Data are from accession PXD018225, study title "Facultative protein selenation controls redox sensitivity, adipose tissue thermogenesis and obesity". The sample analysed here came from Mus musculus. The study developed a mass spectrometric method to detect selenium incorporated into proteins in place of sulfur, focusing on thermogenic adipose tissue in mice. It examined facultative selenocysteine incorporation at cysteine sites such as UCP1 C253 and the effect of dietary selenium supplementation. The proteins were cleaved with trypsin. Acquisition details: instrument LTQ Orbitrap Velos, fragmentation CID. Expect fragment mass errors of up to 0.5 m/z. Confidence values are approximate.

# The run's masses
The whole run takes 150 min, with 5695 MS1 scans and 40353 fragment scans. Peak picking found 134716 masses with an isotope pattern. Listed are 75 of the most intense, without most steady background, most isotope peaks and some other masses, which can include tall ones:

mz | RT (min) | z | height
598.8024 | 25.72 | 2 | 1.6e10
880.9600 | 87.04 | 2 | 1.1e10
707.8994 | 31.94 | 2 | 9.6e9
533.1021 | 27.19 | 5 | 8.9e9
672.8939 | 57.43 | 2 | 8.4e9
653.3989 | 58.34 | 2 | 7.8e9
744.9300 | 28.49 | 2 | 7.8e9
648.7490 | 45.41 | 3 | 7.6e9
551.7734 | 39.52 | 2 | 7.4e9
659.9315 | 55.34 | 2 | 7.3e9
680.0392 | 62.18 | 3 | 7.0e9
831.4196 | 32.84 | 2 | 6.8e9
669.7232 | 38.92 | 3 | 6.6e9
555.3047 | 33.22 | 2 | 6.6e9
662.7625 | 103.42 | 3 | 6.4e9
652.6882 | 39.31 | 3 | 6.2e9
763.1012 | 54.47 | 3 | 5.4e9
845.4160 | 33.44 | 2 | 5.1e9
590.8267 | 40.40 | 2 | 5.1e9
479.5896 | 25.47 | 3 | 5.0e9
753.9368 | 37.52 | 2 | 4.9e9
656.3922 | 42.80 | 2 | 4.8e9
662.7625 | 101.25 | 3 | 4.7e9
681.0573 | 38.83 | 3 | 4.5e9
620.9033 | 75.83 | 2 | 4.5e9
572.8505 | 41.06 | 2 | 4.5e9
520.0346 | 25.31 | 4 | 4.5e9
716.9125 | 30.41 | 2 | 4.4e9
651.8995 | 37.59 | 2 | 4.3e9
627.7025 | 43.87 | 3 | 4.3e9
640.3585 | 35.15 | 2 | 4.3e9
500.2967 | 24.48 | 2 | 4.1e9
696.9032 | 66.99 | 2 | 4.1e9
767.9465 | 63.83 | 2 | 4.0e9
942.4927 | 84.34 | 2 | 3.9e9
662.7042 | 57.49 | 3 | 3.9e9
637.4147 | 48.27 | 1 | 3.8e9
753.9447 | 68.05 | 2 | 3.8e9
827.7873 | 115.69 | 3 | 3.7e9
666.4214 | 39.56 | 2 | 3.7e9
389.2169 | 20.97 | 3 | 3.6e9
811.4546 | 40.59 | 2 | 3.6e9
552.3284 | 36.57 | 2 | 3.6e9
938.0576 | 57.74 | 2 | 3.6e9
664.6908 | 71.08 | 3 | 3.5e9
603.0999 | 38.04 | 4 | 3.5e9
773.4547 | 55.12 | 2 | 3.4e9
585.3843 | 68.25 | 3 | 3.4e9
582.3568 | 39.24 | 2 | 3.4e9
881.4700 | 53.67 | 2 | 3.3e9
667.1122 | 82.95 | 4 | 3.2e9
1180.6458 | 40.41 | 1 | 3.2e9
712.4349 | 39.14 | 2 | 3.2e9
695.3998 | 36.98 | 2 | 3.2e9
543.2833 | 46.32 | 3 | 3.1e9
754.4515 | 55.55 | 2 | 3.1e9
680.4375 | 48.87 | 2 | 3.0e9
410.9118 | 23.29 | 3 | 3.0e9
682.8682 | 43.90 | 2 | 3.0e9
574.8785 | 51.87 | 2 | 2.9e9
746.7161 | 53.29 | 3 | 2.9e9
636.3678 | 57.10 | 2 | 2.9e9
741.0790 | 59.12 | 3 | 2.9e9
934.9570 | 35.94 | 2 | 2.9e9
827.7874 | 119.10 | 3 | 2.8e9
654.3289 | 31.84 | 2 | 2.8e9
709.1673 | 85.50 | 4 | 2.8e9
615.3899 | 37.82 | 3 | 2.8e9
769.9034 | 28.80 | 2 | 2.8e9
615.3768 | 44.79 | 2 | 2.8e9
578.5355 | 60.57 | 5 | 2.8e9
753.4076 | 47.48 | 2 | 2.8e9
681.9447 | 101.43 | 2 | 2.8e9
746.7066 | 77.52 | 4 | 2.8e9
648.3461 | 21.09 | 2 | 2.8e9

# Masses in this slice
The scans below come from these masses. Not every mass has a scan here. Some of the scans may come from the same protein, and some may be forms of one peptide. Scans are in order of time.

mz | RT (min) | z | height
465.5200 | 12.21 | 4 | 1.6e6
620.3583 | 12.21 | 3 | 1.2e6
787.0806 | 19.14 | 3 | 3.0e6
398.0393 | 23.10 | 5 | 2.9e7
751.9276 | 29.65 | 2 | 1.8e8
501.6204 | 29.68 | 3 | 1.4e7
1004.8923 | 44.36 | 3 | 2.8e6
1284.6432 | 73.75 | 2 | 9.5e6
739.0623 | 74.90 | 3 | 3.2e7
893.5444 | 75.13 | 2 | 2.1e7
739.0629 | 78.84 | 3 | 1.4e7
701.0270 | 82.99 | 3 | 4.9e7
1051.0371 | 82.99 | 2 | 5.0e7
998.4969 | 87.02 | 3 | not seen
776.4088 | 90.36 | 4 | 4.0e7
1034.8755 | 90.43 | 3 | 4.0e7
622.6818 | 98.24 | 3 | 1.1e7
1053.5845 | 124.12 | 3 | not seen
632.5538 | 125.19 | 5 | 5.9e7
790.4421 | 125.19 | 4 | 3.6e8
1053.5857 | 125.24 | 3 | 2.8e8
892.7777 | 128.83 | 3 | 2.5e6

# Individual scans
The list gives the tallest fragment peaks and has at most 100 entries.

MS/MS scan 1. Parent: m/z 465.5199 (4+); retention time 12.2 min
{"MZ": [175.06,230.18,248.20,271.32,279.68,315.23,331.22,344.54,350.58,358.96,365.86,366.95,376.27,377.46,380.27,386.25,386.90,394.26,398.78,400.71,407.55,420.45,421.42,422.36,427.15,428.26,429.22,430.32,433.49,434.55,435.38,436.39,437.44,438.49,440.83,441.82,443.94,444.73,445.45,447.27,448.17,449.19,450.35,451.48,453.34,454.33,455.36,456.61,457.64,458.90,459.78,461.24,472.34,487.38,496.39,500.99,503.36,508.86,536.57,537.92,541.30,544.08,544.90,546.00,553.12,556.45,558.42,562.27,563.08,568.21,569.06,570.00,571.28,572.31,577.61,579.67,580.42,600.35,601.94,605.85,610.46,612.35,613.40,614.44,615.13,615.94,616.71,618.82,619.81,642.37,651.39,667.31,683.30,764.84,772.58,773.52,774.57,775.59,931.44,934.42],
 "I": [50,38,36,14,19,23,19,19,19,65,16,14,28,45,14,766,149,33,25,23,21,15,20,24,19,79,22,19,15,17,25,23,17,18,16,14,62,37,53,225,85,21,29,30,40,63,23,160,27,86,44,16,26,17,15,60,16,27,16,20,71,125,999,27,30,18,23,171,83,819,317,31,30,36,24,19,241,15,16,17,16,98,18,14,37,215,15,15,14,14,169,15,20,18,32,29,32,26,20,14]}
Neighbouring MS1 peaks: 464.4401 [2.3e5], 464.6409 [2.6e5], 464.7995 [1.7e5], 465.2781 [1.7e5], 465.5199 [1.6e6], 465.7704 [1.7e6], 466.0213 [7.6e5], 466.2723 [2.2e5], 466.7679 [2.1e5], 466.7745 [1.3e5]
Peaks accounted for: y_1 175.06, y_7++ 386.25, y_8++ 443.94, b_4++ 458.90, y_9++ 472.34, y_4-NH3 541.30, b_6++ 544.90, y_4 558.42, b_12+++ 562.27, b_7++ 580.42, y_5-NH3 612.35, y_5-NH3 iso1 613.40, b_8++ 615.94, b_9++ 651.39
Hits:
1. [TMT6plex]-EK[TMT6plex]AEGDAAALNRR, near certain
From: Tropomyosin alpha-4 chain (Tpm4, Q6IRU2)

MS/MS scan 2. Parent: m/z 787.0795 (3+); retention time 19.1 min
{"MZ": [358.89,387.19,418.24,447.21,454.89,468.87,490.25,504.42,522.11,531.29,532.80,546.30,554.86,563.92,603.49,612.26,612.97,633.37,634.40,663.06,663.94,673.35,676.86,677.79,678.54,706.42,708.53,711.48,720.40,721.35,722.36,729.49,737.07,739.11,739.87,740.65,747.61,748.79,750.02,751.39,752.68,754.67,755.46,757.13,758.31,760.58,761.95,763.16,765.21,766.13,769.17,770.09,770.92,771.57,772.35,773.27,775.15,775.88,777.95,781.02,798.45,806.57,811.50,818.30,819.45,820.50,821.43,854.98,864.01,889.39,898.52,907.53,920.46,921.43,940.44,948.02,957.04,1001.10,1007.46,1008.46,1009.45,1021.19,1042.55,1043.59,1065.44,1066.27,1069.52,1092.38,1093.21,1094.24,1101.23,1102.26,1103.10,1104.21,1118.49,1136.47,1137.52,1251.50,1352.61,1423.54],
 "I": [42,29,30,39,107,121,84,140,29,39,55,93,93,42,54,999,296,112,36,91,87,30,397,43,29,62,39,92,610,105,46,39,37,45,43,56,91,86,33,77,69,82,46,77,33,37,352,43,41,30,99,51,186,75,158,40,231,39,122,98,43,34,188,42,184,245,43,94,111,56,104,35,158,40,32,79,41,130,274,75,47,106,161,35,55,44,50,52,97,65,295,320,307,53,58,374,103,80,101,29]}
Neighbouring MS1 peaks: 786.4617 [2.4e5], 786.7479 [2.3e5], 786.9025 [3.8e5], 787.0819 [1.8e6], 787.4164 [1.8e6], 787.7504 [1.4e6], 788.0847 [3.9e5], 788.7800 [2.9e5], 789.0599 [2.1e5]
Peaks accounted for: y_4 447.21, b_4++ 468.87, y_10++ or b_5++ 504.42, y_5 546.30, b_6++ 554.86, b_7++ 612.26, y_6 633.37, y_6 iso1 634.40, y_13++ or b_8++ 676.86, b_9-H2O++ 711.48, y_7 or b_9++ 720.40, b_10-H2O++ 761.95, b_10++ 770.92, parent-H2O+++ 781.02, b_11-H2O++ 811.50, y_8 819.45, b_11++ 820.50, b_12-H2O++ 854.98, b_12++ 864.01, b_13-H2O++ 898.52, b_13++ 907.53, y_9 920.46, y_9 iso1 921.43, b_14++ 957.04, y_17++ 1001.10, y_10 or b_5 1007.46, b_15++ 1021.19, b_17++ 1093.21, y_11 1136.47, y_11 iso1 1137.52, y_12 1251.50, y_13 or b_8 1352.61, y_14 1423.54
Hits:
1. [TMT6plex]-EK[TMT6plex]GYATDESTVSSVQGSR, near certain
From: RNA-binding protein FXR1 (Fxr1, Q61584)

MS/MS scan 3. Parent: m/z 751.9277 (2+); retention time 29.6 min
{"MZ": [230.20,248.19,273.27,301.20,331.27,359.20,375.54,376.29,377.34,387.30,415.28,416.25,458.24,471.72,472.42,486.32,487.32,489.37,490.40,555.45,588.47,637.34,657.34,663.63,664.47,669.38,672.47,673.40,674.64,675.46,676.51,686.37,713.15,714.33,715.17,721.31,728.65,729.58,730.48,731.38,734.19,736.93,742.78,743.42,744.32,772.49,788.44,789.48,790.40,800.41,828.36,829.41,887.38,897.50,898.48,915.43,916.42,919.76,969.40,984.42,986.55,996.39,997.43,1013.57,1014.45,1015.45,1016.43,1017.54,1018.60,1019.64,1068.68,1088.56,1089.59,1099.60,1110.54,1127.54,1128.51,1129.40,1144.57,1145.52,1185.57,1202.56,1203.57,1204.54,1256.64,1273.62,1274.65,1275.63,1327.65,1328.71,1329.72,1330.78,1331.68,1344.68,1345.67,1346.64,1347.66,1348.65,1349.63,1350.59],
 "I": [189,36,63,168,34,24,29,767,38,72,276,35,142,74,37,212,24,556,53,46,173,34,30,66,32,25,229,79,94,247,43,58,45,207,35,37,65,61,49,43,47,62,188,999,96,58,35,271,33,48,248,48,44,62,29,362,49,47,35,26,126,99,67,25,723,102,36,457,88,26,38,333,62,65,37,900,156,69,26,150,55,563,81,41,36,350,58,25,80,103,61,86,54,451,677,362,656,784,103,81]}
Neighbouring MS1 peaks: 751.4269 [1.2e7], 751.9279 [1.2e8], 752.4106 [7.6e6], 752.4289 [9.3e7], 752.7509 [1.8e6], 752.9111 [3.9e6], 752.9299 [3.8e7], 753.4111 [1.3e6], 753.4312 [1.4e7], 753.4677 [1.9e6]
Peaks accounted for: a_1 273.27, b_1 301.20, y_1-NH3 359.20, y_1 376.29, y_1 iso1 377.34, a_2 387.30, b_2 415.28, b_2 iso1 416.25, a_3 458.24, b_3 486.32, b_3 iso1 487.32, y_2 489.37, y_2 iso1 490.40, y_3 588.47, y_4-H2O 657.34, y_4 675.46, y_4 iso1 676.51, a_4 686.37, b_4 714.33, b_4 iso1 715.17, parent-H2O++ 742.78, y_5-NH3 772.49, y_5 789.48, y_5 iso1 790.40, a_5 800.41, b_5 828.36, b_5 iso1 829.41, a_6 887.38, b_6 915.43, b_6 iso1 916.42, b_7-H2O 996.39, b_7 1014.45, b_7 iso1 1015.45, y_6 1017.54, y_6 iso1 1018.60, y_7 1088.56, y_7 iso1 1089.59, a_8 1099.60, b_8-NH3 1110.54, b_8 1127.54, b_8 iso1 1128.51, y_8-NH3 1185.57, y_8 1202.56, y_8 iso1 1203.57
Hits:
1. [TMT6plex]-ANAC[Nethylmaleimide]NSVIK[TMT6plex], near certain
From: Sarcoplasmic/endoplasmic reticulum calcium ATPase 2 (Atp2a2, O55143)

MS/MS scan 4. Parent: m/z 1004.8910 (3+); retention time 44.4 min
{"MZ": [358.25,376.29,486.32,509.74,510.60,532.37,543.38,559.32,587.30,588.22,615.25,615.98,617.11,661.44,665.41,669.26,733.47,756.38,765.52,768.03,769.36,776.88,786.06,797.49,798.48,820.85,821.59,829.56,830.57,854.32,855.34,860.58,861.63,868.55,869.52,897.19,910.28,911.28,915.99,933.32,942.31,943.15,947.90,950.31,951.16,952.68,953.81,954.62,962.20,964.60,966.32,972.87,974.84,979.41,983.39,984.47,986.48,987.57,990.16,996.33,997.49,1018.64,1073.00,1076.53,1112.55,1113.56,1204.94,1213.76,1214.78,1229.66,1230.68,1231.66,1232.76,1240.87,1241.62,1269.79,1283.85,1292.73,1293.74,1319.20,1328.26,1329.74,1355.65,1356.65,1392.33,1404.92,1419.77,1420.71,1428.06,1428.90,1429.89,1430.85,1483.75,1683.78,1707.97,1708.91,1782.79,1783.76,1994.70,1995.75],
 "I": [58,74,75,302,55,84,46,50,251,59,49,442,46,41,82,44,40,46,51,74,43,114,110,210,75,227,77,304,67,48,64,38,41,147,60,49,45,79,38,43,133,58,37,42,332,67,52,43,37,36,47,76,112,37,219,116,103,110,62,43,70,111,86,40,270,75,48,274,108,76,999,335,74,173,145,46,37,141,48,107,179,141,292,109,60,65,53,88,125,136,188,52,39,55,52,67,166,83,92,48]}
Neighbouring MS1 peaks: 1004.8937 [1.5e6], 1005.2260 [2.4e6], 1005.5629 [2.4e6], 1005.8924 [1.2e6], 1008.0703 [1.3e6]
Peaks accounted for: y_1 376.29, b_3 486.32, y_5++ 509.74, y_3 532.37, a_4 559.32, b_4 587.30, b_4 iso1 588.22, y_7++ 615.98, y_4 661.44, y_8++ 665.41, b_11-H2O++ 669.26, y_10++ 765.52, b_13-H2O++ 776.88, b_13++ 786.06, b_6 797.49, b_6 iso1 798.48, y_11++ 829.56, b_7 868.55, b_7 iso1 869.52, y_13++ 951.16, b_8 997.49, y_5 1018.64, y_15++ 1073.00, b_9 1112.55, b_9 iso1 1113.56, y_18++ 1213.76, y_7 1230.68, y_7 iso1 1231.66, b_20++ 1269.79, y_20++ 1292.73, b_21++ or y_21-H2O++ 1319.20, y_21++ 1328.26, y_8 1329.74, b_11 1355.65, b_11 iso1 1356.65, b_12 1483.75, b_14 1683.78, b_15 1782.79, b_15 iso1 1783.76
Hits:
1. [TMT6plex]-QAGTPLAEDQDQSLVPDK[TMT6plex]EGVK[TMT6plex], near certain
From: Protein FAM193A (Fam193a, Q3UMC7)

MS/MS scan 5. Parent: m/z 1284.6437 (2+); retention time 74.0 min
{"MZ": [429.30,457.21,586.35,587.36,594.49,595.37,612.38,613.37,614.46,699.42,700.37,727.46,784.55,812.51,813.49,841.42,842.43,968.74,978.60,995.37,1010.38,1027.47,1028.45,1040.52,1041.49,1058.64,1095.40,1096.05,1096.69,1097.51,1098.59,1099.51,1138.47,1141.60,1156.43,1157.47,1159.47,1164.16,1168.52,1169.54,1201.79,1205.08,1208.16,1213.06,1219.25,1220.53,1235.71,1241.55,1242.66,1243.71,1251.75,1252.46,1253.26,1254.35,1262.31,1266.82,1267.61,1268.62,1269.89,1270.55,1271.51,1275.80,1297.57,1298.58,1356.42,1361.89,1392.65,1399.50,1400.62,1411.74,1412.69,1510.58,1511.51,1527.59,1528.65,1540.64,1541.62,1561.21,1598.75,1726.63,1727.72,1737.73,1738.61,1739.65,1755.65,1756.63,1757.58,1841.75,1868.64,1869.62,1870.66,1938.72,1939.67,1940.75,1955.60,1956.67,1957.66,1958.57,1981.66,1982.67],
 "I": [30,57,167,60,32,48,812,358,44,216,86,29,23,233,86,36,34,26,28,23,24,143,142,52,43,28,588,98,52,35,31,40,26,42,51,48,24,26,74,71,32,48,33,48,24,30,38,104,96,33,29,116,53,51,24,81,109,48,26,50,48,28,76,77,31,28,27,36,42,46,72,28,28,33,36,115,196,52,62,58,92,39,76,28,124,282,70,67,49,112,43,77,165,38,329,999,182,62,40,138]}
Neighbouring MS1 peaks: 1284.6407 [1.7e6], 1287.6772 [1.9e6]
Peaks accounted for: a_2 429.30, b_2 457.21, b_3 586.35, b_3 iso1 587.36, y_5-NH3 595.37, y_5 612.38, y_5 iso1 613.37, b_4 699.42, b_4 iso1 700.37, y_6 727.46, a_5 784.55, b_5 812.51, b_5 iso1 813.49, y_7 841.42, y_9-NH3 1010.38, y_9 1027.47, b_6 1040.52, b_6 iso1 1041.49, y_10-H2O 1138.47, y_10 1156.43, b_7 1168.52, b_8 1297.57, b_8 iso1 1298.58, y_12 1400.62, b_9 1412.69, y_13-H2O 1510.58, y_13-NH3 1511.51, y_13 1528.65, b_10 1541.62, b_11 1598.75, b_12 1727.72, y_14-H2O 1738.61, y_14 1756.63, y_14 iso1 1757.58, b_13 1841.75, y_15 1869.62, y_15 iso1 1870.66, b_14-H2O 1938.72, b_14-NH3 1939.67, b_14-NH3 iso1 1940.75, b_14 1956.67, b_14 iso1 1957.66, y_16 1982.67
Hits:
1. [TMT6plex]-NIELIC[Nethylmaleimide]QEN[Deamidated]EGENDPVLQR, likely
2. [TMT6plex]-NIELIC[Nethylmaleimide]Q[Deamidated]ENEGENDPVLQR, long shot
3. [TMT6plex]-NIELIC[Nethylmaleimide]QENEGENDPVLQR at M+1, long shot
4. [TMT6plex]-NIELIC[Nethylmaleimide]QENEGEN[Deamidated]DPVLQR, long shot
From: Microtubule-associated protein RP/EB family member 1 (Mapre1, Q61166)

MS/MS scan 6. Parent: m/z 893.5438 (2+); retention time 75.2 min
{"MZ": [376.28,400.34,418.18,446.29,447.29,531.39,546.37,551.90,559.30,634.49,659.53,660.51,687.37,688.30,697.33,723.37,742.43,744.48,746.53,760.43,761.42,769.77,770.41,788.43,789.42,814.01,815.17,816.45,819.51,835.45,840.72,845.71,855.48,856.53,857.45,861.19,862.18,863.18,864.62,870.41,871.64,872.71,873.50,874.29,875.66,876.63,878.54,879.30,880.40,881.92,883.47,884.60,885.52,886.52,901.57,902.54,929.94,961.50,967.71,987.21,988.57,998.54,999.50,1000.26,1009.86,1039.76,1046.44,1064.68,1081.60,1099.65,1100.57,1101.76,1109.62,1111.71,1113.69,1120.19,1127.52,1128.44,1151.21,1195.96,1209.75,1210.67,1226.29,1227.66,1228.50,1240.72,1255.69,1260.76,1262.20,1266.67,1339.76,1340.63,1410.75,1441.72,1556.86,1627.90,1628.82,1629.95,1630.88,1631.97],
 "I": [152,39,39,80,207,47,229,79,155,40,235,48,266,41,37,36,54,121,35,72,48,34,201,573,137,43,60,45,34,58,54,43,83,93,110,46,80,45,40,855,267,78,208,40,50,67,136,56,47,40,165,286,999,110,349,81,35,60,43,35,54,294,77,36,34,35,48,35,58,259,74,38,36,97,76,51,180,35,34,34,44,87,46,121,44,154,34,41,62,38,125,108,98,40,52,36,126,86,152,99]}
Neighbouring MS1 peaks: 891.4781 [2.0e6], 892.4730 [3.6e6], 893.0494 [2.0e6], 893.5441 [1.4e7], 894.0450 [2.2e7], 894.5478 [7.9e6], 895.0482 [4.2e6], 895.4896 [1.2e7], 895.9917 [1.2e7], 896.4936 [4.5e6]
Peaks accounted for: y_1 376.28, a_2 418.18, b_2 446.29, y_2 447.29, a_3 531.39, y_3 546.37, b_3 559.30, y_4 659.53, y_4 iso1 660.51, b_4 687.37, b_4 iso1 688.30, a_5 760.43, b_5-H2O 770.41, b_5 or y_5 788.43, a_6 873.50, b_6-H2O 883.47, parent-H2O++ 884.60, y_6 885.52, y_6 iso1 886.52, b_6 901.57, b_6 iso1 902.54, b_7 or y_7 998.54, y_8-H2O 1081.60, y_8 1099.65, y_8 iso1 1100.57, b_8-H2O 1109.62, b_8 1127.52, b_8 iso1 1128.44, y_9-H2O 1209.75, y_9-NH3 1210.67, y_9 1227.66, y_9 iso1 1228.50, b_9 1240.72, b_10 1339.76, b_10 iso1 1340.63, b_11 1410.75
Hits:
1. [TMT6plex]-S[Formyl]TLQTLPEIVAK[TMT6plex], likely
2. [TMT6plex]-ST[Formyl]LQTLPEIVAK[TMT6plex], long shot
From: Mitochondrial proton/calcium exchanger protein (Letm1, Q9Z2I0)

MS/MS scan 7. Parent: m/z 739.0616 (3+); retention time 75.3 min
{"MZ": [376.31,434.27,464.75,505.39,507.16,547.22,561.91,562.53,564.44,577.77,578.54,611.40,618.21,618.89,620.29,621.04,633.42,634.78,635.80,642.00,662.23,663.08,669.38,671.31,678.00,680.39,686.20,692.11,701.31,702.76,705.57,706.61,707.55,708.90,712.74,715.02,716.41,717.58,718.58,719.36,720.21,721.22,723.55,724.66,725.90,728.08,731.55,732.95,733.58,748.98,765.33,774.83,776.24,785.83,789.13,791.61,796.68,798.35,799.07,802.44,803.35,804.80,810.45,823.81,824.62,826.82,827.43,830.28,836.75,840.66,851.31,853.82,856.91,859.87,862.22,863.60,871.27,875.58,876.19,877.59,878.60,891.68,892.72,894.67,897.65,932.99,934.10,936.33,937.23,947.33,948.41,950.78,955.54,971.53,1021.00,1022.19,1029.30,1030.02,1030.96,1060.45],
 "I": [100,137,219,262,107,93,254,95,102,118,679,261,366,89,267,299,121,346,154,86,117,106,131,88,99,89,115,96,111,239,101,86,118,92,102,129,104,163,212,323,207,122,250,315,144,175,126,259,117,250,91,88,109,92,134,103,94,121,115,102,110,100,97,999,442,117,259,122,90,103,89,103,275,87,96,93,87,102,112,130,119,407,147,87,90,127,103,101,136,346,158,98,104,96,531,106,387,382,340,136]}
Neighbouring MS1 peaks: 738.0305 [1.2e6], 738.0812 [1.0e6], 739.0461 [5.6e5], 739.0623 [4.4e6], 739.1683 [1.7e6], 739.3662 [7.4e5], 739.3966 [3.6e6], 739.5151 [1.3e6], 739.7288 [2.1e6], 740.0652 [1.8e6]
Peaks accounted for: y_4 434.27, b_5++ 578.54, y_6 620.29, b_6++ 634.78, y_7 719.36, b_7++ 748.98, b_10++ 891.68, y_8 947.33, y_8 iso1 948.41, b_13++ 1021.00, y_9 1060.45
Hits:
1. [TMT6plex]-K[TMT6plex]LC[Nethylmaleimide]LNIC[Nethylmaleimide]VGESGDR, near certain
From: Large ribosomal subunit protein uL5 (Rpl11, Q9CXW4)

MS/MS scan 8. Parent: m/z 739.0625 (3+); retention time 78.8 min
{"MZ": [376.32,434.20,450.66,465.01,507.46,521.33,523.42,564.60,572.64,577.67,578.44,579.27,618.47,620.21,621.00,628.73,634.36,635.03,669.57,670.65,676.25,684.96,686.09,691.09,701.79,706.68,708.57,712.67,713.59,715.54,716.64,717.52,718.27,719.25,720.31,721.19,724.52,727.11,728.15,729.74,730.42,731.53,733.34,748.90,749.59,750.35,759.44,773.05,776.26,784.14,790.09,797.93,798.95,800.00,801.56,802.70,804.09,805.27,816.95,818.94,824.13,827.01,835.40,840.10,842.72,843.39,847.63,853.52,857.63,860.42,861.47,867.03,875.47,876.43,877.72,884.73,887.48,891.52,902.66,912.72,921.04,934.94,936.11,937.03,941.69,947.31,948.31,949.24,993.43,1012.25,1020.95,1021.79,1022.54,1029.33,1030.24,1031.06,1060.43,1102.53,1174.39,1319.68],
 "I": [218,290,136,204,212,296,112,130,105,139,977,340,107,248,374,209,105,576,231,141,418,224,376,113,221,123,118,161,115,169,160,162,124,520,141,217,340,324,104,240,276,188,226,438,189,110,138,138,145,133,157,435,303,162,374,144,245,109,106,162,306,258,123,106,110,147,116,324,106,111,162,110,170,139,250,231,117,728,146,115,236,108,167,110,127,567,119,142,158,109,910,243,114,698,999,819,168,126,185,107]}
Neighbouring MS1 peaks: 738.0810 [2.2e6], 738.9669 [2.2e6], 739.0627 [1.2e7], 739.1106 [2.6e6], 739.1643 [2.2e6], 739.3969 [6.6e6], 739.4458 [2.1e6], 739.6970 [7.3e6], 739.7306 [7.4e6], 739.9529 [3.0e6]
Same precursor as scan 7, but 4 min later. The peaks in common include scan 7's b_7++, b_10++, b_13++, y_4, y_6, y_7, y_8 and y_9.
Peaks accounted for: y_4 434.20, b_5++ 578.44, y_6 620.21, b_6++ 635.03, y_7 719.25, y_7 iso1 720.31, parent-H2O+++ 733.34, b_7++ 748.90, b_9++ 827.01, b_10++ 891.52, b_11++ 934.94, y_8 947.31, y_8 iso1 948.31, b_13++ 1020.95, y_9 1060.43, y_10 1174.39
Hits:
1. [TMT6plex]-K[TMT6plex]LC[Nethylmaleimide]LNIC[Nethylmaleimide]VGESGDR, near certain
From: Large ribosomal subunit protein uL5 (Rpl11, Q9CXW4)

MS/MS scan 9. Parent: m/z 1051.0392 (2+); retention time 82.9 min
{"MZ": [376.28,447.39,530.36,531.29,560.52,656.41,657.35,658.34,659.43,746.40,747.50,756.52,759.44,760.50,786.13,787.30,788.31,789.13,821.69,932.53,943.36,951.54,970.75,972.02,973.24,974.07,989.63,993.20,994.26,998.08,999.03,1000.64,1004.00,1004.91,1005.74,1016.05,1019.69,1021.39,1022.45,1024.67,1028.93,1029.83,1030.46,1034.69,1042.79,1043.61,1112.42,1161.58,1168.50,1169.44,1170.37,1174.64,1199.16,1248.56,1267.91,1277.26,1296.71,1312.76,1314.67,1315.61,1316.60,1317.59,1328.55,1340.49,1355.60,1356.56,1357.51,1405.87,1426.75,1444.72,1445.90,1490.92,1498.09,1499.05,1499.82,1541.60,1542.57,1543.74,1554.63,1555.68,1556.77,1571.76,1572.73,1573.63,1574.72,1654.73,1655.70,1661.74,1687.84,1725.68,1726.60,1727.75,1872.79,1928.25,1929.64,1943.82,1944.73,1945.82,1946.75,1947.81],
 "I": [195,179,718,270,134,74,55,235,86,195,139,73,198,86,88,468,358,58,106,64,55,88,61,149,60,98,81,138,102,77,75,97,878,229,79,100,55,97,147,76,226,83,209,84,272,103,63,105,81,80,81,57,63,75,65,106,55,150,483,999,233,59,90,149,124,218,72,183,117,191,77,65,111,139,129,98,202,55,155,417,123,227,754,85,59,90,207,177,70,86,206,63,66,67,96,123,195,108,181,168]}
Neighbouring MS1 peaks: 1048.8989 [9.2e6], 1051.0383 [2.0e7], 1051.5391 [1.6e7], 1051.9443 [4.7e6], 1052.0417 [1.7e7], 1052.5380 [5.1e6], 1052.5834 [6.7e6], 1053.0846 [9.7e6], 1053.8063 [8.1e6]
Peaks accounted for: y_1 376.28, y_2 447.39, b_3 530.36, b_3 iso1 531.29, y_3 560.52, b_4 658.34, b_4 iso1 659.43, y_4 746.40, a_5 759.44, b_5 787.30, y_5 932.53, y_6 989.63, b_7 1112.42, y_8-H2O 1296.71, y_8 1314.67, b_9 1355.60, b_10 1541.60, y_10 1571.76, b_11 1654.73, b_12 1725.68
Hits:
1. [TMT6plex]-ANDQEPC[Nethylmaleimide]GWWLAK[TMT6plex], near certain
From: RNA-binding protein FXR1 (Fxr1, Q61584)

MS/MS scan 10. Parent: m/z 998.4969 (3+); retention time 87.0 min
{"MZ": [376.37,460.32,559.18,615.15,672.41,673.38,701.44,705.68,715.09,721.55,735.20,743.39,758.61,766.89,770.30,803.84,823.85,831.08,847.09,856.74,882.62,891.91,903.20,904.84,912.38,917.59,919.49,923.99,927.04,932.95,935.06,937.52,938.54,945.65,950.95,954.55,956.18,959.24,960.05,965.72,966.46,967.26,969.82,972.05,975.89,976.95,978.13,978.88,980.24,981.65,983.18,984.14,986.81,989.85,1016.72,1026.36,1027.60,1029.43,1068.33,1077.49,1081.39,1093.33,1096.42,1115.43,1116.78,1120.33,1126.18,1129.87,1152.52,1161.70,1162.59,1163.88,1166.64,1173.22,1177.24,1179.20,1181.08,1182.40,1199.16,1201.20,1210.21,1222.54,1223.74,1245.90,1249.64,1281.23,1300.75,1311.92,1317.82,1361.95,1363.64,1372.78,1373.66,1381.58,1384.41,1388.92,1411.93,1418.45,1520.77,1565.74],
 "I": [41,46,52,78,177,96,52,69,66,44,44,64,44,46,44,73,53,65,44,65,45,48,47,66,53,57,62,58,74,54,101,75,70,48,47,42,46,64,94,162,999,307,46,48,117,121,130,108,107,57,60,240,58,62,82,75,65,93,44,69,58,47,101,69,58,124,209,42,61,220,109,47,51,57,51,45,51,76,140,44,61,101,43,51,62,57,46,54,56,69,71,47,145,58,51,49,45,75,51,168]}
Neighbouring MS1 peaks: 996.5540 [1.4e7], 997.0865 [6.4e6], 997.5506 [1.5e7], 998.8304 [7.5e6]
Peaks accounted for: y_4 460.32, y_6 672.41, y_6 iso1 673.38, y_7 743.39, b_7 919.49, b_17++ 976.95, y_19++ 980.24, y_20-NH3++ or y_20-H2O++ 1029.43, b_20++ 1126.18, b_21++ 1161.70, b_11 1363.64, b_13 1565.74
Hits:
1. [TMT6plex]-SVALGFDDTEVTTPMGTAEVAPDTSPR, very likely
From: Adenylate cyclase type 6 (Adcy6, Q01341)

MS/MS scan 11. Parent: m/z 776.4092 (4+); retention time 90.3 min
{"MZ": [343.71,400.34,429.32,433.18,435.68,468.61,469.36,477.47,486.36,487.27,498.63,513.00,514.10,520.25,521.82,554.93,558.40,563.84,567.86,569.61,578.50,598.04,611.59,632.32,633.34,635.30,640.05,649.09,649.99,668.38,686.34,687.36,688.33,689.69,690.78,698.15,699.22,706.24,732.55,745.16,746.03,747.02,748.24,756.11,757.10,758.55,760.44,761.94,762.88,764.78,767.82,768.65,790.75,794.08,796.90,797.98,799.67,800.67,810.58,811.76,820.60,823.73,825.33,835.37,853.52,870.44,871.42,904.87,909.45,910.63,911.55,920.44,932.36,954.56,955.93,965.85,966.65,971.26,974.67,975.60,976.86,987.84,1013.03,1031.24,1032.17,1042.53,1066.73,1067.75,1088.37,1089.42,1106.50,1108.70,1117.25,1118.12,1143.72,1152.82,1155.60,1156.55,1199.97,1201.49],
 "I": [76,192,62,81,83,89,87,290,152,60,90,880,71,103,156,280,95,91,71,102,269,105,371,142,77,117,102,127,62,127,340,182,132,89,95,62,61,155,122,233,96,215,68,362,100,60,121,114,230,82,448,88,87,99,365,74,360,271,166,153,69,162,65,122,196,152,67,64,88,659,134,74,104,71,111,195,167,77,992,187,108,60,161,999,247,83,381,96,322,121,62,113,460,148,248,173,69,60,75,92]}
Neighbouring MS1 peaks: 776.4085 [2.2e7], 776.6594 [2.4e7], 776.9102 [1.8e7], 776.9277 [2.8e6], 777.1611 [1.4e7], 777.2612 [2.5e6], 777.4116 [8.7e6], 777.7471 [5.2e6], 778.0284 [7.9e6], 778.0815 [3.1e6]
Peaks accounted for: b_2 429.32, y_4 520.25, b_3 558.40, y_8++ 567.86, y_5 635.30, b_4 686.34, b_4 iso1 687.36, y_6 706.24, y_11++ 732.55, b_12++ 756.11, y_12++ 796.90, b_5 799.67, b_13++ 820.60, y_13++ or b_6-NH3 853.52, b_6 870.44, b_6 iso1 871.42, y_14++ 910.63, b_15++ 920.44, b_7-NH3 954.56, y_15++ 974.67, y_16++ 1031.24, b_8 1042.53, y_17++ 1066.73, y_18++ 1117.25, y_19++ 1152.82, b_9 1155.60, b_9 iso1 1156.55
Hits:
1. [TMT6plex]-AQEQLATALQNLEEAEK[TMT6plex]AADESER, near certain
From: Tropomyosin alpha-4 chain (Tpm4, Q6IRU2)

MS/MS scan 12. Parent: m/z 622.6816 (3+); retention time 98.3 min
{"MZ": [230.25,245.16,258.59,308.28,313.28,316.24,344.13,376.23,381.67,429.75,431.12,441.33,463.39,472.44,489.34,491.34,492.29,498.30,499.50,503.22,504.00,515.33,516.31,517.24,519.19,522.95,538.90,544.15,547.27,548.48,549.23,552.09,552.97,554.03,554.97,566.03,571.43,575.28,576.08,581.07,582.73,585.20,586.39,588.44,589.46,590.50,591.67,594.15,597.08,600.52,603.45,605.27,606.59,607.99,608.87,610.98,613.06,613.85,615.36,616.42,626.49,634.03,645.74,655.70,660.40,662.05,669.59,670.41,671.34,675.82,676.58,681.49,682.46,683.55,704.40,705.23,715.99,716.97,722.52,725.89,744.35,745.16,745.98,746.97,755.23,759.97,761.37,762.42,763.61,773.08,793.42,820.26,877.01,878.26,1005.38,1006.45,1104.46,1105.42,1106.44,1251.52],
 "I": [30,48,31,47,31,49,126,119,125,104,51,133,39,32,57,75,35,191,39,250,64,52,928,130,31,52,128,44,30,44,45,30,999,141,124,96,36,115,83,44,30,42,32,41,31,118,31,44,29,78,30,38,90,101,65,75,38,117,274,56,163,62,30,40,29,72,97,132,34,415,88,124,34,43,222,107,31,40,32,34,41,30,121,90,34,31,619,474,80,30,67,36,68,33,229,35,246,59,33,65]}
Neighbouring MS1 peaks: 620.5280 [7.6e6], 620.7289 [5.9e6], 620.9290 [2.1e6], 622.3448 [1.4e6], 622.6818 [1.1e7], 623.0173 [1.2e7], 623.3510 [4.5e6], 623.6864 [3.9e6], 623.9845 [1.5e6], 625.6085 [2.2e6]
Peaks accounted for: y_1 376.23, y_5++ or b_5++ 381.67, b_6++ 429.75, y_2-H2O 441.33, y_3-H2O 498.30, a_3 or b_7++ 503.22, y_3 516.31, y_3 iso1 517.24, b_8++ 552.97, y_4 615.36, y_4 iso1 616.42, b_9++ 626.49, b_10++ 675.82, b_11++ 704.40, b_12++ 745.98, b_5 761.37, y_5 762.42, y_5 iso1 763.61, b_7 1005.38, b_7 iso1 1006.45, b_8 1104.46, b_8 iso1 1105.42, b_9 1251.52
Hits:
1. [TMT6plex]-EDGMVPFVFVGT[Dehydrated]K[TMT6plex], very likely
From: RNA-binding protein FXR1 (Fxr1, Q61584)

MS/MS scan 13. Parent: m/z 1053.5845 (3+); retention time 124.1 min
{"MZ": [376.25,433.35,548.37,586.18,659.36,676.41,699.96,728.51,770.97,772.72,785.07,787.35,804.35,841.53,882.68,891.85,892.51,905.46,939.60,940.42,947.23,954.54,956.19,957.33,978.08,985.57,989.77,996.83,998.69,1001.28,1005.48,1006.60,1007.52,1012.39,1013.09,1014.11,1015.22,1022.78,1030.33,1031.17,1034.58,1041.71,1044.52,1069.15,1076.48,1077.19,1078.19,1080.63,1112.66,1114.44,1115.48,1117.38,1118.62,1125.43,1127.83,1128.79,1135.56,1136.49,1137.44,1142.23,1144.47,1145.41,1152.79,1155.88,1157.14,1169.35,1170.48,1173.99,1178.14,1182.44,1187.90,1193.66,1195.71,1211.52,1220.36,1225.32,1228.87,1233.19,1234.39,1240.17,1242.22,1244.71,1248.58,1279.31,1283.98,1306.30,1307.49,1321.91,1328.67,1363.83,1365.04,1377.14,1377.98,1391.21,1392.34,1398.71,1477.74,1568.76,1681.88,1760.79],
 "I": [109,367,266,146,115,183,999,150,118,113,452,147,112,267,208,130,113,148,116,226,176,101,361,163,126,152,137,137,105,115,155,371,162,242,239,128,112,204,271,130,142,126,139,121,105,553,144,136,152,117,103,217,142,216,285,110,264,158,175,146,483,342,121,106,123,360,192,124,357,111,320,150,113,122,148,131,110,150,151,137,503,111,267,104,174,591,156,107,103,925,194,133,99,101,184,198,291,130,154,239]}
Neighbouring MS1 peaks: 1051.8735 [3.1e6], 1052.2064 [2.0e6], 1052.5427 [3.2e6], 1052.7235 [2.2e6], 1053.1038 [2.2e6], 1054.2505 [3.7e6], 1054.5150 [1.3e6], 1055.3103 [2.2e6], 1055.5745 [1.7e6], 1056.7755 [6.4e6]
Peaks accounted for: y_1 376.25, y_2 433.35, y_3 548.37, y_4-NH3 659.36, y_4 676.41, b_10++ 699.96, b_11++ 728.51, b_12++ 785.07, y_5 804.35, b_13++ 841.53, y_6 905.46, b_15++ 956.19, b_6 985.57, y_7 1006.60, y_7 iso1 1007.52, b_17++ 1077.19, b_18++ 1127.83, y_8 1135.56, y_8 iso1 1136.49, y_19++ 1144.47, b_19-H2O++ 1169.35, b_19++ 1178.14, b_20++ 1242.22, y_9 1248.58, b_21++ 1306.30, b_22++ 1363.83, b_23++ 1392.34, b_10 1398.71, y_11 1477.74, b_12 1568.76, b_13 1681.88, y_14 1760.79
Hits:
1. [TMT6plex]-RVQQMIGQIDGLITQLETTQQDGK[TMT6plex], near certain
From: Mitochondrial proton/calcium exchanger protein (Letm1, Q9Z2I0)

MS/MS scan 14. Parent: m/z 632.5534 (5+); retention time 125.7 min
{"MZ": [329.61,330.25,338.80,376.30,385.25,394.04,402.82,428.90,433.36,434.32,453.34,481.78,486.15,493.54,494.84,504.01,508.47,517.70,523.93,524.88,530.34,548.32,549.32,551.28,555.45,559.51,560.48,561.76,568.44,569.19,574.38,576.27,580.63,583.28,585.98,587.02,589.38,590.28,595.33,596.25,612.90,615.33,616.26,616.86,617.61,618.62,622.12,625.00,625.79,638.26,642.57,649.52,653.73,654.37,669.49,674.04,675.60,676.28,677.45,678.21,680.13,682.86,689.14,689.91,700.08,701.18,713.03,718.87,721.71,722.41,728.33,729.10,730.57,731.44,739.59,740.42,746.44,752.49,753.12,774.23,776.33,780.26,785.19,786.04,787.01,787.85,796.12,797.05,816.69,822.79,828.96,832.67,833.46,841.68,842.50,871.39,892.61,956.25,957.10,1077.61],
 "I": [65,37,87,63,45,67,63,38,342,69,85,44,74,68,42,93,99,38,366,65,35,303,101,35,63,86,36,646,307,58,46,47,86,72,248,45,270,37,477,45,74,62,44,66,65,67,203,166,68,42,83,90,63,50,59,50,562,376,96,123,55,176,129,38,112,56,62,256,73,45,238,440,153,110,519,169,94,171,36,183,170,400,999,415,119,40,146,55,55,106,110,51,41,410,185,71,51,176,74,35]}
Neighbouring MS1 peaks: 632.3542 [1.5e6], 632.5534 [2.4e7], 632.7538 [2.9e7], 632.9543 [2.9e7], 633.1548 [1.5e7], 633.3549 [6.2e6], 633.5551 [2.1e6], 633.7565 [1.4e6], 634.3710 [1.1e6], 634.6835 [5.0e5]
Same neutral mass as scan 13, at another charge, but 2 min later. The peaks in common include scan 13's b_11++, b_12++, b_13++, b_15++, y_1, y_2, y_3 and y_4.
Peaks accounted for: y_4++ 338.80, y_1 376.30, y_2 433.36, y_2 iso1 434.32, y_6++ 453.34, y_7++ 504.01, y_3-H2O 530.34, y_3 548.32, y_3 iso1 549.32, y_8++ 568.44, b_8++ 585.98, y_9++ 625.00, b_9++ 642.57, y_4 676.28, y_4 iso1 677.45, y_10++ 689.14, b_10++ 700.08, b_11++ 728.33, y_11++ 739.59, b_12++ 785.19, y_12++ 796.12, b_13++ 841.68, b_15++ 956.25
Hits:
1. [TMT6plex]-RVQQMIGQIDGLITQLETTQQDGK[TMT6plex], near certain
From: Mitochondrial proton/calcium exchanger protein (Letm1, Q9Z2I0)

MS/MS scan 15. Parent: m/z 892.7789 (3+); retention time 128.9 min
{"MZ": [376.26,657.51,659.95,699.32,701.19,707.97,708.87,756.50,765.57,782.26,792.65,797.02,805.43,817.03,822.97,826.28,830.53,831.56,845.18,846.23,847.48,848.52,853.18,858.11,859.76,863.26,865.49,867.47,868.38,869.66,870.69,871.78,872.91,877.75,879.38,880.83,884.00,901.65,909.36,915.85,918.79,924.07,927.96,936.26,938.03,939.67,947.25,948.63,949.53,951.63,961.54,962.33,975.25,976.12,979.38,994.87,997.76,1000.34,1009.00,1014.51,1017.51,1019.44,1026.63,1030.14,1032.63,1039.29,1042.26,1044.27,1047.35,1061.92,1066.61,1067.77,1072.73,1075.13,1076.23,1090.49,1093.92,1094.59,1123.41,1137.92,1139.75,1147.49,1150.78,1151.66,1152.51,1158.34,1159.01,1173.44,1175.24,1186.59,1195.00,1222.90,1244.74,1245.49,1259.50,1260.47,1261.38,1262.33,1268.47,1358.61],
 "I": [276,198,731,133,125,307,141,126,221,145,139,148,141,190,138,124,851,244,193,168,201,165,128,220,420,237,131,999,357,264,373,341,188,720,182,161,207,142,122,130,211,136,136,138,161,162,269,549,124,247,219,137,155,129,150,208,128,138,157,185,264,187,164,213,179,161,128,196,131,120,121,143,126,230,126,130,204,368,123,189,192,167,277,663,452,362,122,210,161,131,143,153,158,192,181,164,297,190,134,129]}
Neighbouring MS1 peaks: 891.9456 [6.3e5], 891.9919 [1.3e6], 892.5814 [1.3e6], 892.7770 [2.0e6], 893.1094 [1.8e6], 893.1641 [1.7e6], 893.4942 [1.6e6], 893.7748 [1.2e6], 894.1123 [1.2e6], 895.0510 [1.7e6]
Peaks accounted for: no assignments
Hits: unassigned

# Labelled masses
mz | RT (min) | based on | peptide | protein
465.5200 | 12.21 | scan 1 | [TMT6plex]-EK[TMT6plex]AEGDAAALNRR | Tpm4
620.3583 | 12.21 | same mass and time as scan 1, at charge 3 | [TMT6plex]-EK[TMT6plex]AEGDAAALNRR | Tpm4
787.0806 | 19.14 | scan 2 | [TMT6plex]-EK[TMT6plex]GYATDESTVSSVQGSR | Fxr1
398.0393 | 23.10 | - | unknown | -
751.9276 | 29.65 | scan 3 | [TMT6plex]-ANAC[Nethylmaleimide]NSVIK[TMT6plex] | Atp2a2
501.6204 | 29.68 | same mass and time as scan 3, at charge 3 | [TMT6plex]-ANAC[Nethylmaleimide]NSVIK[TMT6plex] | Atp2a2
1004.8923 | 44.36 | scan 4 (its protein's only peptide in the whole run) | [TMT6plex]-QAGTPLAEDQDQSLVPDK[TMT6plex]EGVK[TMT6plex] | Fam193a (rests on one peptide)
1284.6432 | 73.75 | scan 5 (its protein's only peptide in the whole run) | [TMT6plex]-NIELIC[Nethylmaleimide]QEN[Deamidated]EGENDPVLQR (uncertain) | Mapre1 (rests on one peptide)
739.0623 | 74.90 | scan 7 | [TMT6plex]-K[TMT6plex]LC[Nethylmaleimide]LNIC[Nethylmaleimide]VGESGDR | Rpl11
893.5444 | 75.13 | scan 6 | [TMT6plex]-S[Formyl]TLQTLPEIVAK[TMT6plex] (site uncertain) | Letm1
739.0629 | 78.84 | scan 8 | [TMT6plex]-K[TMT6plex]LC[Nethylmaleimide]LNIC[Nethylmaleimide]VGESGDR | Rpl11
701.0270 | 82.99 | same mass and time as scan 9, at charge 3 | [TMT6plex]-ANDQEPC[Nethylmaleimide]GWWLAK[TMT6plex] | Fxr1
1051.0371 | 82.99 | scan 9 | [TMT6plex]-ANDQEPC[Nethylmaleimide]GWWLAK[TMT6plex] | Fxr1
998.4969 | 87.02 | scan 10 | [TMT6plex]-SVALGFDDTEVTTPMGTAEVAPDTSPR | Adcy6
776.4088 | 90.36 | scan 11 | [TMT6plex]-AQEQLATALQNLEEAEK[TMT6plex]AADESER | Tpm4
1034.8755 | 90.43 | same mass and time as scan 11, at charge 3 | [TMT6plex]-AQEQLATALQNLEEAEK[TMT6plex]AADESER | Tpm4
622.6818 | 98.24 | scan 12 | [TMT6plex]-EDGMVPFVFVGT[Dehydrated]K[TMT6plex] | Fxr1
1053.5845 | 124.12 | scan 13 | [TMT6plex]-RVQQMIGQIDGLITQLETTQQDGK[TMT6plex] | Letm1
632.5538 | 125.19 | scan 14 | [TMT6plex]-RVQQMIGQIDGLITQLETTQQDGK[TMT6plex] | Letm1
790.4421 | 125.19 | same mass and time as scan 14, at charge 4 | [TMT6plex]-RVQQMIGQIDGLITQLETTQQDGK[TMT6plex] | Letm1
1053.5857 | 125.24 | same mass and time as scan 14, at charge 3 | [TMT6plex]-RVQQMIGQIDGLITQLETTQQDGK[TMT6plex] | Letm1
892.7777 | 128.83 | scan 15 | unknown | -

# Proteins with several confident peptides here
- Scans 1 and 11: 2 peptides of Tropomyosin alpha-4 chain (Tpm4, Q6IRU2). These scans cover residues 43-55 and 66-89 of its 248 residues.
- Scans 2, 9 and 12: 3 peptides of RNA-binding protein FXR1 (Fxr1, Q61584). These scans cover residues 71-83, 329-341 and 393-410 of its 677 residues.
- Scans 6, 13 and 14: 2 peptides of Mitochondrial proton/calcium exchanger protein (Letm1, Q9Z2I0). These scans cover residues 434-445 and 610-633 of its 738 residues.